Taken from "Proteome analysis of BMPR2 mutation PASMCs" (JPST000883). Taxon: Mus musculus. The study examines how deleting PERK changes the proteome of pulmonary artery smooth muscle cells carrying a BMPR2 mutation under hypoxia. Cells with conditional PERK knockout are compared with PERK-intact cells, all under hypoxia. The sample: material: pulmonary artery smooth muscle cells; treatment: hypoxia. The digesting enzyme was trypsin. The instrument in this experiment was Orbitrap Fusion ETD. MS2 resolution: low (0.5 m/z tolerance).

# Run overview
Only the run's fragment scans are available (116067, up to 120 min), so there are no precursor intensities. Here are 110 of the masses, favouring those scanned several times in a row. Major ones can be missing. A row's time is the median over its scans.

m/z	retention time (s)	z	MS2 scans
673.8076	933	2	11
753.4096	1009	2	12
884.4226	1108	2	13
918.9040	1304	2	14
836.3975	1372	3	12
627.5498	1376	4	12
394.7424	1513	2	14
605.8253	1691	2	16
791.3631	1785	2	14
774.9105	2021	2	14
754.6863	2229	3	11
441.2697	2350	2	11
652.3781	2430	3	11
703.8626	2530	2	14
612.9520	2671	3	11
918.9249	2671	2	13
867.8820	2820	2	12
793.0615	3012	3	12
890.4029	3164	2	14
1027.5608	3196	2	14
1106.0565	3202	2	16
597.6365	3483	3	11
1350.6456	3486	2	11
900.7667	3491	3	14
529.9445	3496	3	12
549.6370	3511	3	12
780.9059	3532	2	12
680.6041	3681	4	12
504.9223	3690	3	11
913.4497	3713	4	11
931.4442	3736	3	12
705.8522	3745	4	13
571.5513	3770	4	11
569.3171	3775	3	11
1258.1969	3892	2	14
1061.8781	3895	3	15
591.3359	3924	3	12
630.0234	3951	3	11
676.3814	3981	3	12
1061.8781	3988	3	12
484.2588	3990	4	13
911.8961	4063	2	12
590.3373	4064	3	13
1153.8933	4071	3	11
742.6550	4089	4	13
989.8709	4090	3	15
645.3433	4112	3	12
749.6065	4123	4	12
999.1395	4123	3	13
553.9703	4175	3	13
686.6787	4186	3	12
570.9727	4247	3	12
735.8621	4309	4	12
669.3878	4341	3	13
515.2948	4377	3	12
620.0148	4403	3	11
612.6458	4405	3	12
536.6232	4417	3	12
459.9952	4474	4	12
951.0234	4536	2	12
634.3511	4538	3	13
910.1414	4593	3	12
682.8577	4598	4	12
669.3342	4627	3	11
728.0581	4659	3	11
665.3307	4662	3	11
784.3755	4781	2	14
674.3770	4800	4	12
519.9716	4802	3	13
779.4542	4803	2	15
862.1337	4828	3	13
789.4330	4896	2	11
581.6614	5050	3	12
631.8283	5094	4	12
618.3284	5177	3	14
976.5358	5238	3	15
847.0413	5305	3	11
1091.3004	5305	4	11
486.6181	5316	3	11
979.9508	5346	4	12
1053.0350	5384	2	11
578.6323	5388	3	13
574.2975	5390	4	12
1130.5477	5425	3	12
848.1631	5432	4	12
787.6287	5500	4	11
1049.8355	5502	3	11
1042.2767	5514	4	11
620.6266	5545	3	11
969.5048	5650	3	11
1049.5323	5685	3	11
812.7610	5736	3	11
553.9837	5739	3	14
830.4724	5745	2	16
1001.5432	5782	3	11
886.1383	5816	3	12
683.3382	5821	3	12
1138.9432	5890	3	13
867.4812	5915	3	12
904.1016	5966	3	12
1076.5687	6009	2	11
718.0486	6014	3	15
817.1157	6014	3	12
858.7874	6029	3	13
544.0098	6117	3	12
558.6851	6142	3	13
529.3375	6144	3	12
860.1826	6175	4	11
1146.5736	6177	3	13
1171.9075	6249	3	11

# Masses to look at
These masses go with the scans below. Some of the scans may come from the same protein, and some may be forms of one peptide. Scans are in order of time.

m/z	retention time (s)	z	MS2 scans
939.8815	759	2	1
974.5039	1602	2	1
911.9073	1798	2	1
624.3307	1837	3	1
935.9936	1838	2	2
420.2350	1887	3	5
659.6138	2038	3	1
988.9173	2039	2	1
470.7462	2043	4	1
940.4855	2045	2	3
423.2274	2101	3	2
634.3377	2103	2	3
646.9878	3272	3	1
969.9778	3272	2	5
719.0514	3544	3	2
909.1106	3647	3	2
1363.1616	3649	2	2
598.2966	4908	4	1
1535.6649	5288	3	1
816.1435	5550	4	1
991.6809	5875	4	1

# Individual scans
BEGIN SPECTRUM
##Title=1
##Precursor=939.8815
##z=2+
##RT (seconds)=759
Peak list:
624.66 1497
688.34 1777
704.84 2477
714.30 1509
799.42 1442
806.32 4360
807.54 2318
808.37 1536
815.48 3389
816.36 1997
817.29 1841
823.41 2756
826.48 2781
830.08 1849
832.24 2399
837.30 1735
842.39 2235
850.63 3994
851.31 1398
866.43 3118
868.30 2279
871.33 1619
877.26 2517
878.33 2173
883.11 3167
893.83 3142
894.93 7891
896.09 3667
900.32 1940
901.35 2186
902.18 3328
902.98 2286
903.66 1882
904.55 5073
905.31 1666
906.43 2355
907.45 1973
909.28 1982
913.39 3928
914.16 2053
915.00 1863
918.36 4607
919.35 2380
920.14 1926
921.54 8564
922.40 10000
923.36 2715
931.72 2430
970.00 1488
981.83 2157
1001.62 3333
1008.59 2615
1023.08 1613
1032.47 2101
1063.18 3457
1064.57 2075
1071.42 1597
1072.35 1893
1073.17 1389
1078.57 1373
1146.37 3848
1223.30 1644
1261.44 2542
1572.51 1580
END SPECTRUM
Shortlist:
- TNEC[+57.0215]LDNNGGC[+57.0215]SHIC[+57.0215]K | 90%
Protein: Low-density lipoprotein receptor (Ldlr, P35951)
Matched peaks: 918.36 y8 | 1146.37 y10 | 1261.44 y11 | 832.24 y14^2+ | 919.35 y8 M+1 | 901.35 y8-NH3 | 1032.47 y9 | 900.32 y8-H2O | 1572.51 b14

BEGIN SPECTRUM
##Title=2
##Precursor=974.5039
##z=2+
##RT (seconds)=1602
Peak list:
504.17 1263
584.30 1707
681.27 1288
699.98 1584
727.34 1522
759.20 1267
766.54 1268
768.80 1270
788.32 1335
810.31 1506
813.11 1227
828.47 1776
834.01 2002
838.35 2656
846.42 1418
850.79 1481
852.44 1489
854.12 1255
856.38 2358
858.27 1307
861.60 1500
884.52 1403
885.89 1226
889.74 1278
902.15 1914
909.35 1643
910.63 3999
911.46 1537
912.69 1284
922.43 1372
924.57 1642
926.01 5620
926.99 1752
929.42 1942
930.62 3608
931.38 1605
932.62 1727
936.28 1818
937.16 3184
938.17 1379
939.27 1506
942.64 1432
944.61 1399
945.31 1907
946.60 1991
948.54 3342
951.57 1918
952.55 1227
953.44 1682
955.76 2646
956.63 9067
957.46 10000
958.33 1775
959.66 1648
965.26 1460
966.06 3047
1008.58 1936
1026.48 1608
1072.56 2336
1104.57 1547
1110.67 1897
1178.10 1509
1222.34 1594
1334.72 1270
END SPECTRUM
Shortlist:
- KLENC[+57.0215]NYAVELGKNPAK | 99%
Protein: Plastin-3 (Pls3, Q99K51)
Matched peaks: 910.63 y16^2+ | 856.38 y8 | 1008.58 y10-H2O | 1026.48 y10 | 727.34 y7 | 922.43 b7 | 1334.72 b11 | 759.20 b6 | 854.12 y15^2+

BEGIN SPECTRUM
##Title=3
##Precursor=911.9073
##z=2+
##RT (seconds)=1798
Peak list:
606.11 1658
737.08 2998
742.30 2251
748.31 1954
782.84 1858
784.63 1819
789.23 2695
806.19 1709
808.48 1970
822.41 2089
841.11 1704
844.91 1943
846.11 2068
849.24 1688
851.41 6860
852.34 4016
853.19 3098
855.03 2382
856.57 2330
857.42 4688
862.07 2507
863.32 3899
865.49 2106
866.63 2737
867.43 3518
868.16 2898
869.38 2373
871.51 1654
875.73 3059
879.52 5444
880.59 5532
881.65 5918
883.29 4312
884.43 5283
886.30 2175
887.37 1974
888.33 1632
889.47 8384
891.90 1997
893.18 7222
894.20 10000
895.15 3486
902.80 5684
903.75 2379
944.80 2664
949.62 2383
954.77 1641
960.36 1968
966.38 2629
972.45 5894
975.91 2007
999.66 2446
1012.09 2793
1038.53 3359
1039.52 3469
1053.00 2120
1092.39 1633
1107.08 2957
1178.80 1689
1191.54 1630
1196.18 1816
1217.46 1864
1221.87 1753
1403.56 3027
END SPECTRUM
Shortlist:
- NSLGVRDDDNMGEC[+57.0215]LK | 99%
Protein: Immunity-related GTPase family M protein 1 (Irgm1, Q60766)
Matched peaks: 851.41 y7 | 972.45 b9 | 902.80 precursor-H2O^2+ | 857.42 b8 | 852.34 y7 M+1 | 1403.56 b13 | 966.38 y8 | 855.03 y15^2+ | 742.30 b7 | 1217.46 b11

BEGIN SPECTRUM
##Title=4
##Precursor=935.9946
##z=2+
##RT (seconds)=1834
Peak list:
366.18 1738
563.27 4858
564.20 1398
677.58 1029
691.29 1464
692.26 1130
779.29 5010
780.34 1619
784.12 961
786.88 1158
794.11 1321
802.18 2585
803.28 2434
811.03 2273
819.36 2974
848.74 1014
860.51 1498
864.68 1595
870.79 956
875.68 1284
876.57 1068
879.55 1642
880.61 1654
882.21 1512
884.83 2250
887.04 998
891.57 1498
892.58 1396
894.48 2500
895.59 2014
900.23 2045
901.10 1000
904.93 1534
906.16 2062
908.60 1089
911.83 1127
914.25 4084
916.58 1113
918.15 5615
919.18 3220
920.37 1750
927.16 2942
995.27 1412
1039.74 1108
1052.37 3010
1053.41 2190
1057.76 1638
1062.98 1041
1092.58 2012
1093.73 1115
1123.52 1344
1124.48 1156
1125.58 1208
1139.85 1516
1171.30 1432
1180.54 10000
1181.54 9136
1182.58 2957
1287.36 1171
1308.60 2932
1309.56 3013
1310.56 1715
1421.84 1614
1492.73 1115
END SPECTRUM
Shortlist:
- LHQALKGAGTDEFTLNR | 99%
Protein: Annexin A3 (Anxa3, O35639)
Matched peaks: 1180.54 y11 | 1181.54 y11 M+1 | 779.29 y6 | 563.27 b5 | 1309.56 y12 M+1 | 1052.37 y9 | 819.36 b8 | 927.16 precursor-H2O^2+ | 1308.60 y12 | 894.48 y7 | 811.03 y15^2+ | 1053.41 y9 M+1 | 1092.58 b11 | 879.55 y16^2+ | 780.34 y6 M+1 | 1421.84 y13 | 691.29 b6 | 995.27 y8 | 564.20 b5 M+1 | 1123.52 y10 | 1124.48 y10 M+1 | 1492.73 y14 | 1093.73 b11 M+1

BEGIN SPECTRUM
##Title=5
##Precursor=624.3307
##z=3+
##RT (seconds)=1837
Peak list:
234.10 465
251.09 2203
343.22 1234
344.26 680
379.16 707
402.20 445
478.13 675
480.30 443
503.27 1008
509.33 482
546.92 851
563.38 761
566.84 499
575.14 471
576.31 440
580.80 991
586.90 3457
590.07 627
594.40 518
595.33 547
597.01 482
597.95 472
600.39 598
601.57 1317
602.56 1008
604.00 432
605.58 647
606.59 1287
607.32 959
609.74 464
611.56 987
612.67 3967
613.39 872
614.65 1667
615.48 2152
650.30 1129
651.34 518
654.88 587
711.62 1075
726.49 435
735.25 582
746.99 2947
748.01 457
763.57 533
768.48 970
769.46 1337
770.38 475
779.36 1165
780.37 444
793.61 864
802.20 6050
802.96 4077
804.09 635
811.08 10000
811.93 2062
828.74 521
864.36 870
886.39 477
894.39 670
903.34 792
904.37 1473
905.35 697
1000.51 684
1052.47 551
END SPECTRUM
Same neutral mass as scan 4, in a different charge state and at about the same time. Shared peaks include that scan's b5, y6, y7, y9 and y15^2+.
Shortlist:
- LHQALKGAGTDEFTLNR | 99%
Protein: Annexin A3 (Anxa3, O35639)
Matched peaks: 811.08 y15^2+ | 586.90 y16^3+ | 746.99 y14^2+ | 251.09 b2 | 779.36 y6 | 650.30 y5 | 711.62 y13^2+ | 503.27 y4 | 611.56 b12^2+ | 546.92 b11^2+ | 563.38 b5 | 379.16 b3 | 894.39 y7 | 654.88 y12^2+ | 1052.47 y9 | 651.34 y5 M+1 | 402.20 y3 | 780.37 y6 M+1

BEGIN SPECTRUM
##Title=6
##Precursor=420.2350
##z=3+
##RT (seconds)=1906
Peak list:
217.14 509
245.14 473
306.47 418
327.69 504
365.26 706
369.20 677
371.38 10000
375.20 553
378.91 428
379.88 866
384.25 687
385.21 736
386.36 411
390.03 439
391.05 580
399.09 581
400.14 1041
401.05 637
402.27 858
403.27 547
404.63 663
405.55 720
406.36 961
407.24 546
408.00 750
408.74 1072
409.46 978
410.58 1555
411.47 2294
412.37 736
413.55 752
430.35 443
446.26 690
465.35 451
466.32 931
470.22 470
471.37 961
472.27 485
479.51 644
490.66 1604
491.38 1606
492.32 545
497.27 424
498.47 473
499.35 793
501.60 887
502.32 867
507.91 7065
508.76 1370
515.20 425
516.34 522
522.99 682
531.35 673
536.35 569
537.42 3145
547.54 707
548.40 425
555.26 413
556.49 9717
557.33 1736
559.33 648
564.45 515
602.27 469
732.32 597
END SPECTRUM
Shortlist:
- FPGQLNADLRK | 70%
Protein: Tubulin beta-5 chain (Tubb5, P99024) (or a close relative), if the peptide is right
Matched peaks: 371.38 y10^3+ | 556.49 y10^2+ | 507.91 y9^2+ | 406.36 y7-H2O^2+ | 402.27 a4 | 531.35 y4 | 217.14 a2 | 245.14 b2 | 602.27 y5 | 430.35 b4

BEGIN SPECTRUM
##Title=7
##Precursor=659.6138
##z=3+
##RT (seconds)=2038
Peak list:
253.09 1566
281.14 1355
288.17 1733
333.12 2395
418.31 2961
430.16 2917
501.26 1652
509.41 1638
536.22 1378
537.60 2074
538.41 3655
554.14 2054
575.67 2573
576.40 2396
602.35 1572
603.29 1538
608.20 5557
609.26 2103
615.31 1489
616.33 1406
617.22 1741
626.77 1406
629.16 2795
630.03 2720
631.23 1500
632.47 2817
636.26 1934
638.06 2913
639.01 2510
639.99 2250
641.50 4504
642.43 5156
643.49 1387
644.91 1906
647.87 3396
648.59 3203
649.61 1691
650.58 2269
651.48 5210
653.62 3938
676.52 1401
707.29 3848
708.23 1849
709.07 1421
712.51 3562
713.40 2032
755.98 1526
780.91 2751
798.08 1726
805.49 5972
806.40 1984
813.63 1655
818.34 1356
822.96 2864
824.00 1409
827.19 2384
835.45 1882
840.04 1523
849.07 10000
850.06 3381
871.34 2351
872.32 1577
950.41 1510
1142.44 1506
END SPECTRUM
Shortlist:
- C[+39.9949]HSGEC[+57.0215]ISLDKVC[+57.0215]DSAR | 75%
Protein: Low-density lipoprotein receptor (Ldlr, P35951), if the peptide is right
Matched peaks: 849.07 y15^2+ | 805.49 y14^2+ | 608.20 y5 | 653.62 precursor-H2O^3+ | 707.29 y6 | 712.51 y12^2+ | 418.31 y7^2+ or b11-H2O^3+ | 430.16 y4-H2O | 822.96 b14^2+ | 632.47 y11^2+ | 575.67 y10^2+ | 333.12 y3 | 827.19 b7 | 609.26 y5 M+1 | 554.14 b5 | 835.45 y7 | 708.23 y6 M+1 | 253.09 a2 | 950.41 y8 | 1142.44 b10 | 536.22 b5-H2O | 818.34 y7-NH3 | 281.14 b2

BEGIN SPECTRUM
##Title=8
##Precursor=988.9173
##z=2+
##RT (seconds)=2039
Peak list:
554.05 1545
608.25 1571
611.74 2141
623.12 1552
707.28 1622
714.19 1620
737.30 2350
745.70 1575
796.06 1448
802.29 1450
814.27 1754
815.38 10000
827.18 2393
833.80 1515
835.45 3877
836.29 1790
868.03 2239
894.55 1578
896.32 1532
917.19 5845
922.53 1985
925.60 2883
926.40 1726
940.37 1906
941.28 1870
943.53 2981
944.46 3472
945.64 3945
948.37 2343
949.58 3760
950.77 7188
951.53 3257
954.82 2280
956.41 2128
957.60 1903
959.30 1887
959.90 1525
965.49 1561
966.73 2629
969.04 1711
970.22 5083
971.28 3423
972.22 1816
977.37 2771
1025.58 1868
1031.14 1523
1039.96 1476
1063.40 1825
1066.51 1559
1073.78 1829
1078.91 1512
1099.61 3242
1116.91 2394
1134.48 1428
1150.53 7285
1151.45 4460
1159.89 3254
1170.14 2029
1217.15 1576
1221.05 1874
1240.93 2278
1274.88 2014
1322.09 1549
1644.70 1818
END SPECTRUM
Shortlist:
- C[+39.9949]HSGEC[+57.0215]ISLDKVC[+57.0215]DSAR | 85%
Protein: Low-density lipoprotein receptor (Ldlr, P35951)
Matched peaks: 1150.53 y10 | 950.77 y8 | 1151.45 y10 M+1 | 835.45 y7 | 827.18 b7 | 1063.40 y9 | 1644.70 b14 | 836.29 y7 M+1 | 707.28 y6 | 714.19 b6 | 608.25 y5 | 554.05 b5 | 896.32 b8-H2O

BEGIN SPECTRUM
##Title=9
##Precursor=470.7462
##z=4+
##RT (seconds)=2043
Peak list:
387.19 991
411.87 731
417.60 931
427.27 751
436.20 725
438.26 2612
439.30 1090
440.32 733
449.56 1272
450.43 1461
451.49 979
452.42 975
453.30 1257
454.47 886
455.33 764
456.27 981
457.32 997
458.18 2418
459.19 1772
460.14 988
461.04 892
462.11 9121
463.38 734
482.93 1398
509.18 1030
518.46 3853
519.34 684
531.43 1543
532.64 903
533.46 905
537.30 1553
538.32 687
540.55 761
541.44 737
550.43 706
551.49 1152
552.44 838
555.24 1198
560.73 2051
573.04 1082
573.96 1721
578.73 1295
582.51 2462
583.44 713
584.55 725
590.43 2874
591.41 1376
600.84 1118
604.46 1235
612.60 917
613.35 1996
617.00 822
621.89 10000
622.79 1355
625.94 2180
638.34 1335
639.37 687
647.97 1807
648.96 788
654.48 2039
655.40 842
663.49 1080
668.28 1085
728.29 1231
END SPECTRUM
Shortlist:
- QMKEISQAYYTVYKK | 99%
Protein: Annexin A3 (Anxa3, O35639)
Matched peaks: 621.89 b10^2+ | 518.46 y8^2+ | 438.26 y3 | 582.51 y9^2+ | 625.94 y10^2+ | 537.30 y4 | 482.93 y7^2+ | 638.34 y5 | 639.37 y5 M+1 | 538.32 y4 M+1

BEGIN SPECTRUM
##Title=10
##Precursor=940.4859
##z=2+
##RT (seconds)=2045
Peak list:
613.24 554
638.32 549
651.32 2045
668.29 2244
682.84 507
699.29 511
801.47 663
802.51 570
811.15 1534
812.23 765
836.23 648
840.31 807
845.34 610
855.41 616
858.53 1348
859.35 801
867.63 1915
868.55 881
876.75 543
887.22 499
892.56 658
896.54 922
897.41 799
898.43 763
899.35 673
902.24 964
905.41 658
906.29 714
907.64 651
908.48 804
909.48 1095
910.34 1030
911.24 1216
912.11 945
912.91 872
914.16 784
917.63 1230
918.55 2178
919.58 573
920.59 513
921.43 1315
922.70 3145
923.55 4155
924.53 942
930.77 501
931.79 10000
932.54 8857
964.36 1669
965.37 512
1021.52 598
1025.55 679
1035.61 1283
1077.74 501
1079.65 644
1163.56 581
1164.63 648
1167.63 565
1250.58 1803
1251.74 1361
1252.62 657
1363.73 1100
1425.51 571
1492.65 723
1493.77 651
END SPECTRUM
Shortlist:
- QMKEISQAYYTVYKK | 99%
Protein: Annexin A3 (Anxa3, O35639)
Matched peaks: 931.79 precursor-H2O^2+ | 867.63 b14^2+ or y14-H2O^2+ | 1250.58 y10 | 964.36 y7 | 811.15 y13^2+ | 1251.74 y10 M+1 | 1035.61 y8 | 1363.73 y11 | 1492.65 y12 | 801.47 y6 | 1493.77 y12 M+1 | 1079.65 b9 | 845.34 b7 | 1163.56 y9 | 1425.51 b12-NH3 | 613.24 b5-NH3 | 638.32 y5 | 965.37 y7 M+1 | 699.29 b6-H2O

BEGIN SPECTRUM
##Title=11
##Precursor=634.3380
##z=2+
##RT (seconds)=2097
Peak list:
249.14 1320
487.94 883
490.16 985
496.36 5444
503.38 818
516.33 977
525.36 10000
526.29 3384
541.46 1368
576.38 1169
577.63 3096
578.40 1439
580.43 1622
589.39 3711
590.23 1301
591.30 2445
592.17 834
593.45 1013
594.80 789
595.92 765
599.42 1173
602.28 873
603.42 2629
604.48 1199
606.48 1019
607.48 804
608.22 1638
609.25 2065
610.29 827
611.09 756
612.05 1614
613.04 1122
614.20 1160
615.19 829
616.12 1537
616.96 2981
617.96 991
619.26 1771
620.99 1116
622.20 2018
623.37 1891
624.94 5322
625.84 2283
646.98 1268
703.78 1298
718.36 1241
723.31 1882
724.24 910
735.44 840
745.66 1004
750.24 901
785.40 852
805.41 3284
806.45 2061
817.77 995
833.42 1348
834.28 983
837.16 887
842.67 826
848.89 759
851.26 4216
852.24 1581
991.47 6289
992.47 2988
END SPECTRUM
Shortlist:
- IYWSDLSQKK | 99%
Protein: Low-density lipoprotein receptor (Ldlr, P35951)
Matched peaks: 991.47 y8 | 496.36 y8^2+ | 624.94 precursor-H2O^2+ | 805.41 y7 | 577.63 y9^2+ | 992.47 y8 M+1 | 603.42 y5 | 806.45 y7 M+1 | 249.14 a2 | 718.36 y6 | 604.48 y5 M+1 | 490.16 y4

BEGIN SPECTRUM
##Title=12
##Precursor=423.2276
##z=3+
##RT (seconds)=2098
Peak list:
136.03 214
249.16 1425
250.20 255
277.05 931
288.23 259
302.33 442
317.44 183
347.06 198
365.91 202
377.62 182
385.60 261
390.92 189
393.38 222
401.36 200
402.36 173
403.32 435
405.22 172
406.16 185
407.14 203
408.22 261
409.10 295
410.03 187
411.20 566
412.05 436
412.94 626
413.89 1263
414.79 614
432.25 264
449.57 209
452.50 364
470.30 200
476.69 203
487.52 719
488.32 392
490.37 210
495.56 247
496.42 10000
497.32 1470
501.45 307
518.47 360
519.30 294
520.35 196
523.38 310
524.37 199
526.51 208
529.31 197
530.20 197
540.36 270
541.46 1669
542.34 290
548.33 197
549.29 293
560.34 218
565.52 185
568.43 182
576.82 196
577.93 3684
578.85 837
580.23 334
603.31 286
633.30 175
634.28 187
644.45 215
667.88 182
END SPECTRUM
The same neutral mass as scan 11, at another charge and at about the same time. Shared peaks include scan 11's y4, y5, y8^2+ and y9^2+.
Shortlist:
- IYWSDLSQKK | 98%
Protein: Low-density lipoprotein receptor (Ldlr, P35951)
Matched peaks: 496.42 y8^2+ | 577.93 y9^2+ | 249.16 a2 | 277.05 b2 | 302.33 y5^2+ | 603.31 y5 | 136.03 immonium Y | 490.37 y4

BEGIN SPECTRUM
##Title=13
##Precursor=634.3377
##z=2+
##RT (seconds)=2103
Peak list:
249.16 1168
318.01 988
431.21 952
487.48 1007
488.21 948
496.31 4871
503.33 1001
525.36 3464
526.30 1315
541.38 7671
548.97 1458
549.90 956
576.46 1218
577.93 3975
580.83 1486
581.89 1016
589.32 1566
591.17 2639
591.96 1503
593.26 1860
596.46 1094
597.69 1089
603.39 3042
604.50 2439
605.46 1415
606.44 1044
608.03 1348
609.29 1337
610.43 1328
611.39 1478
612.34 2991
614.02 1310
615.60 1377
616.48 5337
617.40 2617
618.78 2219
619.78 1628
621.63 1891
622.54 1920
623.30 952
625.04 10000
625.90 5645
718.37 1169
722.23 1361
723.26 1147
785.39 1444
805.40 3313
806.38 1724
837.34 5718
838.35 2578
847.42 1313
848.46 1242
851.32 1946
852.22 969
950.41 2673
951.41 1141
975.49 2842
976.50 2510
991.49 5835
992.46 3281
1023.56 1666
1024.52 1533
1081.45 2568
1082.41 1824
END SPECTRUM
Same neutral mass as scan 12, in a different charge state and at about the same time. Shared peaks include that scan's y5, y8^2+ and y9^2+.
Shortlist:
- IYWSDLSQKK | 99%
Protein: Low-density lipoprotein receptor (Ldlr, P35951)
Matched peaks: 625.04 precursor-H2O^2+ | 991.49 y8 | 496.31 y8^2+ | 577.93 y9^2+ | 805.40 y7 | 992.46 y8 M+1 | 603.39 y5 | 975.49 b8-H2O | 806.38 y7 M+1 | 847.42 b7-H2O | 718.37 y6 | 249.16 a2

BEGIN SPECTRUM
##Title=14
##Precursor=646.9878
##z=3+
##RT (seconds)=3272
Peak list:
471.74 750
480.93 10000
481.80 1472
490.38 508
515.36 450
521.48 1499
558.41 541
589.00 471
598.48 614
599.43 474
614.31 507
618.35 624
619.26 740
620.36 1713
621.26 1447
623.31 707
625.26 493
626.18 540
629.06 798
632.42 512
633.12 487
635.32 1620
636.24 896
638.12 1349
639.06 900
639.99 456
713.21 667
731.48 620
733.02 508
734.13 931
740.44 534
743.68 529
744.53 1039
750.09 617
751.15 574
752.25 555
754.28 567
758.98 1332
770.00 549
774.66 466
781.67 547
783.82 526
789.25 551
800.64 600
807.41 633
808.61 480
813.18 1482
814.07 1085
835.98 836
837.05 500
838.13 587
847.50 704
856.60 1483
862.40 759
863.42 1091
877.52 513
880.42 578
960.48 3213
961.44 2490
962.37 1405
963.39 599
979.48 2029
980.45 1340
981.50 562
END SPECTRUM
Shortlist:
- NIYWTDSVPGSVSVADTK | 90%
Protein: Low-density lipoprotein receptor (Ldlr, P35951)
Matched peaks: 480.93 y10^2+ | 960.48 y10 | 979.48 b8 | 620.36 y6 | 521.48 y11-H2O^2+ | 856.60 y16^2+ | 980.45 b8 M+1 | 863.42 y9 | 744.53 b14-H2O^2+ | 880.42 b7

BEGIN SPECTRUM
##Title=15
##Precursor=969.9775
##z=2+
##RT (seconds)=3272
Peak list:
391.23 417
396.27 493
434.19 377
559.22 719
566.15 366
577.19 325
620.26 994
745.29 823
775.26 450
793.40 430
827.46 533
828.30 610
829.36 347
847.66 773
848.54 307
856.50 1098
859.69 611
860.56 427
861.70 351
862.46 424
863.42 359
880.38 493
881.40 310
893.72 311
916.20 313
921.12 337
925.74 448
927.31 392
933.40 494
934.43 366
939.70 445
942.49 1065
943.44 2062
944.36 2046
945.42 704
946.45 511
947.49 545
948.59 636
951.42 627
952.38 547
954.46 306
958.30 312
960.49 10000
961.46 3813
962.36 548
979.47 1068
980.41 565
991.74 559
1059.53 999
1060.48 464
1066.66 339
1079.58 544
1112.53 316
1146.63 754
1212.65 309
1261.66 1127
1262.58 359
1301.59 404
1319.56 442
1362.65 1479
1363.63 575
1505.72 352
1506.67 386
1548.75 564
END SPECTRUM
Same neutral mass as scan 14, at another charge and at about the same time. Shared peaks include scan 14's b7, b8, y6, y10 and y16^2+.
Shortlist:
- NIYWTDSVPGSVSVADTK | 99%
Protein: Low-density lipoprotein receptor (Ldlr, P35951)
Matched peaks: 960.49 y10 | 943.44 y10-NH3 | 1362.65 y14 | 1261.66 y13 | 856.50 y16^2+ | 979.47 b8 | 942.49 y10-H2O | 1059.53 y11 | 620.26 y6 | 1146.63 y12 | 559.22 b4-H2O | 951.42 a8 | 1363.63 y14 M+1 | 980.41 b8 M+1 | 880.38 b7 | 1060.48 y11 M+1 | 775.26 b6-H2O | 1319.56 b12 | 793.40 b6 | 862.46 b7-H2O | 391.23 b3 | 1301.59 b12-H2O | 1506.67 b14 M+1 | 434.19 y4 | 1262.58 y13 M+1 | 1505.72 b14 | 577.19 b4 | 881.40 b7 M+1

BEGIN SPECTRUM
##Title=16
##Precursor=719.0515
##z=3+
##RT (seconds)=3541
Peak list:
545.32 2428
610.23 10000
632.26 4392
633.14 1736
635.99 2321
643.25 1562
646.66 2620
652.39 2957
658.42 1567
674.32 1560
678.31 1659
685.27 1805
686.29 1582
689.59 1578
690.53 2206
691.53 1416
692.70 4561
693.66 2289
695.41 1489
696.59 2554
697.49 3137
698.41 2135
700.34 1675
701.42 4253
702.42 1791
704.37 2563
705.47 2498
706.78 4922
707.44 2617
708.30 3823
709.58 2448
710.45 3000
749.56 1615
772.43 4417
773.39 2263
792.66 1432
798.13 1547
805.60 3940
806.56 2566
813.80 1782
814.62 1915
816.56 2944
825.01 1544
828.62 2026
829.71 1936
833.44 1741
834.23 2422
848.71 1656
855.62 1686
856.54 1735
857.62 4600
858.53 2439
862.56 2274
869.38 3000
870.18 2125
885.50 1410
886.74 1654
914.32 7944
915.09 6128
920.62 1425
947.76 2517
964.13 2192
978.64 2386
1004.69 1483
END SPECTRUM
Shortlist:
- AEQLSQENEKLINLLQER | 85%
Protein: Cytospin-B (Specc1, Q5SXY1)
Matched peaks: 914.32 y15^2+ | 857.62 y14^2+ | 692.70 b12^2+ | 772.43 y6 | 545.32 y4 | 635.99 b11^2+ | 862.56 b15^2+ | 773.39 y6 M+1 | 749.56 b13^2+ | 658.42 y5 | 885.50 y7

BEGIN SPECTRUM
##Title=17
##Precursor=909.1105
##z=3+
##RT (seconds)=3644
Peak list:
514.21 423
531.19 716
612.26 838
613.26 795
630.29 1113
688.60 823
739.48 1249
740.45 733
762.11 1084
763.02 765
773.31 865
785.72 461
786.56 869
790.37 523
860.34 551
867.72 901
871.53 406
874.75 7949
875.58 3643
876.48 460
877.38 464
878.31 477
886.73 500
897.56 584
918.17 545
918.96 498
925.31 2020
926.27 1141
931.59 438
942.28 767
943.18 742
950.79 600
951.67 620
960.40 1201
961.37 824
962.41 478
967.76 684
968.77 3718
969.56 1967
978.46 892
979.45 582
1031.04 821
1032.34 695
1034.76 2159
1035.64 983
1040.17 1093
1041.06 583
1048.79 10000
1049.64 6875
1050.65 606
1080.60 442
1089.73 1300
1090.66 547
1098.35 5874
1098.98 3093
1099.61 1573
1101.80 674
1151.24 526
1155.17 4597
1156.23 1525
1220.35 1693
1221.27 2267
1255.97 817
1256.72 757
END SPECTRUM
Shortlist:
- NTAMLVC[+57.0215]STPQFPHGVMDPVPEVAK | 90%
Protein: Sphingosine-1-phosphate lyase 1 (Sgpl1, Q8R0X7)
Matched peaks: 1048.79 y19^2+ | 874.75 y16^2+ | 1098.35 y20^2+ | 968.77 y18^2+ | 925.31 y17^2+ | 1220.35 y22^2+ | 739.48 y7 | 960.40 b9-H2O | 630.29 b6 | 762.11 y14^2+ | 978.46 b9 | 773.31 b7-NH3 | 612.26 b6-H2O | 961.37 b9-H2O M+1 | 688.60 y13^2+ | 1255.97 y23^2+ | 740.45 y7 M+1 | 531.19 b5 | 979.45 b9 M+1 | 860.34 b8-NH3 | 790.37 b7 | 877.38 b8 | 514.21 b5-NH3

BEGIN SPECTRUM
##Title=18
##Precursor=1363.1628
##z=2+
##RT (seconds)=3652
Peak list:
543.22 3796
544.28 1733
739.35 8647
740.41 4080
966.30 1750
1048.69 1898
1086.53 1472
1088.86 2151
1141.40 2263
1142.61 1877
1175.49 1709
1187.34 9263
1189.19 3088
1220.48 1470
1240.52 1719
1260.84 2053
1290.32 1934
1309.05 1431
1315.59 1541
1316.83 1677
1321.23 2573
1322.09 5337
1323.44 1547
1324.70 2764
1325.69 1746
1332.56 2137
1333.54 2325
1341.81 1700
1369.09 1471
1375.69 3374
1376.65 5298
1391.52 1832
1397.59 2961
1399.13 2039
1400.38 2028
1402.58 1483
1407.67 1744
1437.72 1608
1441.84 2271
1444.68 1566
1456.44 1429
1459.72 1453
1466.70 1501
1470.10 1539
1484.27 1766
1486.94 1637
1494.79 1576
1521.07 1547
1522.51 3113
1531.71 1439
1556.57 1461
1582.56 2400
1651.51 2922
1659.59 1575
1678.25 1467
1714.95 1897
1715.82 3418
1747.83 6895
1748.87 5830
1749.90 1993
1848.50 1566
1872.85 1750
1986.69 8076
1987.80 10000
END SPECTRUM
Shortlist:
- NTAMLVC[+57.0215]STPQFPHGVMDPVPEVAK | 90%
Protein: Sphingosine-1-phosphate lyase 1 (Sgpl1, Q8R0X7)
Matched peaks: 1987.80 b18 M+1 | 739.35 y7 | 1986.69 b18 | 1747.83 y16 | 1748.87 y16 M+1 | 740.41 y7 M+1 | 543.22 y5 | 1375.69 y13 | 1522.51 y14 | 1333.54 b12-NH3 | 1141.40 y11 | 1332.56 b12-H2O | 1290.32 b24^2+ | 1048.69 y19^2+ | 544.28 y5 M+1 | 1175.49 a11

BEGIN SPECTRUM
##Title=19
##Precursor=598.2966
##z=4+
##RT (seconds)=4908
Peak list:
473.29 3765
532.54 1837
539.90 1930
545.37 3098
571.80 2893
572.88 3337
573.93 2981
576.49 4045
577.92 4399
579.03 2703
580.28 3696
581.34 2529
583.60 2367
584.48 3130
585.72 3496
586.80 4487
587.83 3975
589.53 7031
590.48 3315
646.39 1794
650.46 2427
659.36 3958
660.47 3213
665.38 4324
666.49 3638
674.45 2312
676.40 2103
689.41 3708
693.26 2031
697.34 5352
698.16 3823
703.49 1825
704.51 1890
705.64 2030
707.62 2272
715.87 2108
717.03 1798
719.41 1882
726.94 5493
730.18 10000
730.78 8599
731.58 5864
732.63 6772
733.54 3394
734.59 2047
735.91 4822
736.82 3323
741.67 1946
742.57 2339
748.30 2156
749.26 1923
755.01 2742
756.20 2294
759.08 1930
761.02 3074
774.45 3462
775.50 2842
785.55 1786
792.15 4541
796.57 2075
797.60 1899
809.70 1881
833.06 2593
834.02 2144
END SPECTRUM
Shortlist:
- AIVVDPVHGFMYWTDWGTPAK | 90%
Protein: Low-density lipoprotein receptor (Ldlr, P35951)
Matched peaks: 665.38 b12^2+ | 659.36 y6 | 473.29 y5 | 774.45 y7 | 676.40 b7-H2O

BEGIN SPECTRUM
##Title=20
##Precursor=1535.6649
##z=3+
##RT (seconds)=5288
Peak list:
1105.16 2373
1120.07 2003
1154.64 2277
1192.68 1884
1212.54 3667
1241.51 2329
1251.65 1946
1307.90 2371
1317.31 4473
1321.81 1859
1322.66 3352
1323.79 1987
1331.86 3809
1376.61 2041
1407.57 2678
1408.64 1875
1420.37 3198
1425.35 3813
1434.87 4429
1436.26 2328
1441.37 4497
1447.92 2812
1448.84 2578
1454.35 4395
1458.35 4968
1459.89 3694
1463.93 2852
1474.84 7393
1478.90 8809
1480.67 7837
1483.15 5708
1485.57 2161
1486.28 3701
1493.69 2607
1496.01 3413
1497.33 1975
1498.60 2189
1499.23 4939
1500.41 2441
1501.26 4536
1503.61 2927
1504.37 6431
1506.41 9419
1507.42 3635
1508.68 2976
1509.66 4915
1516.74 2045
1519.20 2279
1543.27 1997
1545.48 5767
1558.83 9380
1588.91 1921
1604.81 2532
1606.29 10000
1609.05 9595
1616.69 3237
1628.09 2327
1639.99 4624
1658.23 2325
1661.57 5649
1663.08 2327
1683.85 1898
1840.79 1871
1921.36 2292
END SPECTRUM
Shortlist: no reliable match

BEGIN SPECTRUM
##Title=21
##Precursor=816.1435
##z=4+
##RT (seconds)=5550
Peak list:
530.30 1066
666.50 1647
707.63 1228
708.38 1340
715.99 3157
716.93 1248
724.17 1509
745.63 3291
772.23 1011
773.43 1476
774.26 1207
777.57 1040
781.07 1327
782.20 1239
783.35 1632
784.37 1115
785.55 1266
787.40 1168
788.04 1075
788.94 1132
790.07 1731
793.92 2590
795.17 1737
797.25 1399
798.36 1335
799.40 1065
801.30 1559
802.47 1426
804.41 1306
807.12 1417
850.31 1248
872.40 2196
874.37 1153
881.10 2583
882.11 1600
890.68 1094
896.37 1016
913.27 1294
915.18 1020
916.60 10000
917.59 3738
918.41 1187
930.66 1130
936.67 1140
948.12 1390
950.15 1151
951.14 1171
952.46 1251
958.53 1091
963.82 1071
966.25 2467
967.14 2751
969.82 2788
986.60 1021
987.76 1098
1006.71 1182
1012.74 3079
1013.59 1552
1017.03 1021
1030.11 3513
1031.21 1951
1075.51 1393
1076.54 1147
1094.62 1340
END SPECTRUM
Shortlist:
- LIFGVDDESVQQVAQSMGTVVMEYKDNMK | 90%
Protein: Immunity-related GTPase family M protein 1 (Irgm1, Q60766)
Matched peaks: 916.60 y16^2+ | 1030.11 y18^2+ | 715.99 b13^2+ | 1012.74 y27^3+ | 881.10 y15^2+ | 966.25 y17^2+ | 1075.51 b10 | 1076.54 b10 M+1 | 530.30 b5

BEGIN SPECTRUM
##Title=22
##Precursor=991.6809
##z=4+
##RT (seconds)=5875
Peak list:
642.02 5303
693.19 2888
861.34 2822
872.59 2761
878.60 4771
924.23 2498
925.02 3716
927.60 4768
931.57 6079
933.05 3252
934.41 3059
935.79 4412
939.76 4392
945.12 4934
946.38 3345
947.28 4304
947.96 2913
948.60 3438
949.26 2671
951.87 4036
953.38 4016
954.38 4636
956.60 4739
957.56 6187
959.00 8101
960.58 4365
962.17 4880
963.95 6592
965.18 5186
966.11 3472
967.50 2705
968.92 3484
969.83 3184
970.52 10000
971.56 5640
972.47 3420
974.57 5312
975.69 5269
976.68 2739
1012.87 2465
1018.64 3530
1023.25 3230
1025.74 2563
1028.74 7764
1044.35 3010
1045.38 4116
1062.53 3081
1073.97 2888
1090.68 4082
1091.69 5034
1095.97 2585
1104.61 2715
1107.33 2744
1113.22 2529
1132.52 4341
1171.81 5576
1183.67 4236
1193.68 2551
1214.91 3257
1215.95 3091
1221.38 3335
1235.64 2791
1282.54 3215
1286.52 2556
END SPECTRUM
Shortlist: no peptide assigned

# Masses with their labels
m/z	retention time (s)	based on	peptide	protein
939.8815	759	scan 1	TNEC[+57.0215]LDNNGGC[+57.0215]SHIC[+57.0215]K	Ldlr
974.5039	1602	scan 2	KLENC[+57.0215]NYAVELGKNPAK	Pls3
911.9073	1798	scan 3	NSLGVRDDDNMGEC[+57.0215]LK	Irgm1
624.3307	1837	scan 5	LHQALKGAGTDEFTLNR	Anxa3
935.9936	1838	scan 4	LHQALKGAGTDEFTLNR	Anxa3
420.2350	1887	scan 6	FPGQLNADLRK (uncertain)	Tubb5 (or a close relative), if the peptide is right
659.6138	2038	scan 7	C[+39.9949]HSGEC[+57.0215]ISLDKVC[+57.0215]DSAR (uncertain)	Ldlr, if the peptide is right
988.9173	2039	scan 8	C[+39.9949]HSGEC[+57.0215]ISLDKVC[+57.0215]DSAR	Ldlr
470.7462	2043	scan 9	QMKEISQAYYTVYKK	Anxa3
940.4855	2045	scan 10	QMKEISQAYYTVYKK	Anxa3
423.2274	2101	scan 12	IYWSDLSQKK	Ldlr
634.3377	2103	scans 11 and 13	IYWSDLSQKK	Ldlr
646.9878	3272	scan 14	NIYWTDSVPGSVSVADTK	Ldlr
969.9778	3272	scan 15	NIYWTDSVPGSVSVADTK	Ldlr
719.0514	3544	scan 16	AEQLSQENEKLINLLQER	Specc1
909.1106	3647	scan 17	NTAMLVC[+57.0215]STPQFPHGVMDPVPEVAK	Sgpl1
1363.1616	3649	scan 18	NTAMLVC[+57.0215]STPQFPHGVMDPVPEVAK	Sgpl1
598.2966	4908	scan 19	AIVVDPVHGFMYWTDWGTPAK	Ldlr
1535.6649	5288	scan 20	unknown	-
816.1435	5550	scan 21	LIFGVDDESVQQVAQSMGTVVMEYKDNMK	Irgm1
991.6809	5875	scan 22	unknown	-

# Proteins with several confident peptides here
- Scans 1, 8, 11, 12, 13, 14, 15 and 19: 5 peptides of Low-density lipoprotein receptor (Ldlr, P35951). These scans cover residues 285-301, 316-331, 442-451, 487-504 and 521-541 of its 862 residues. Scan 7 may belong here too.
- Scans 3 and 21: 2 peptides of Immunity-related GTPase family M protein 1 (Irgm1, Q60766). These scans cover residues 290-305 and 309-337 of its 409 residues.
- Scans 4, 5, 9 and 10: 2 peptides of Annexin A3 (Anxa3, O35639). These scans cover residues 124-138 and 258-274 of its 323 residues.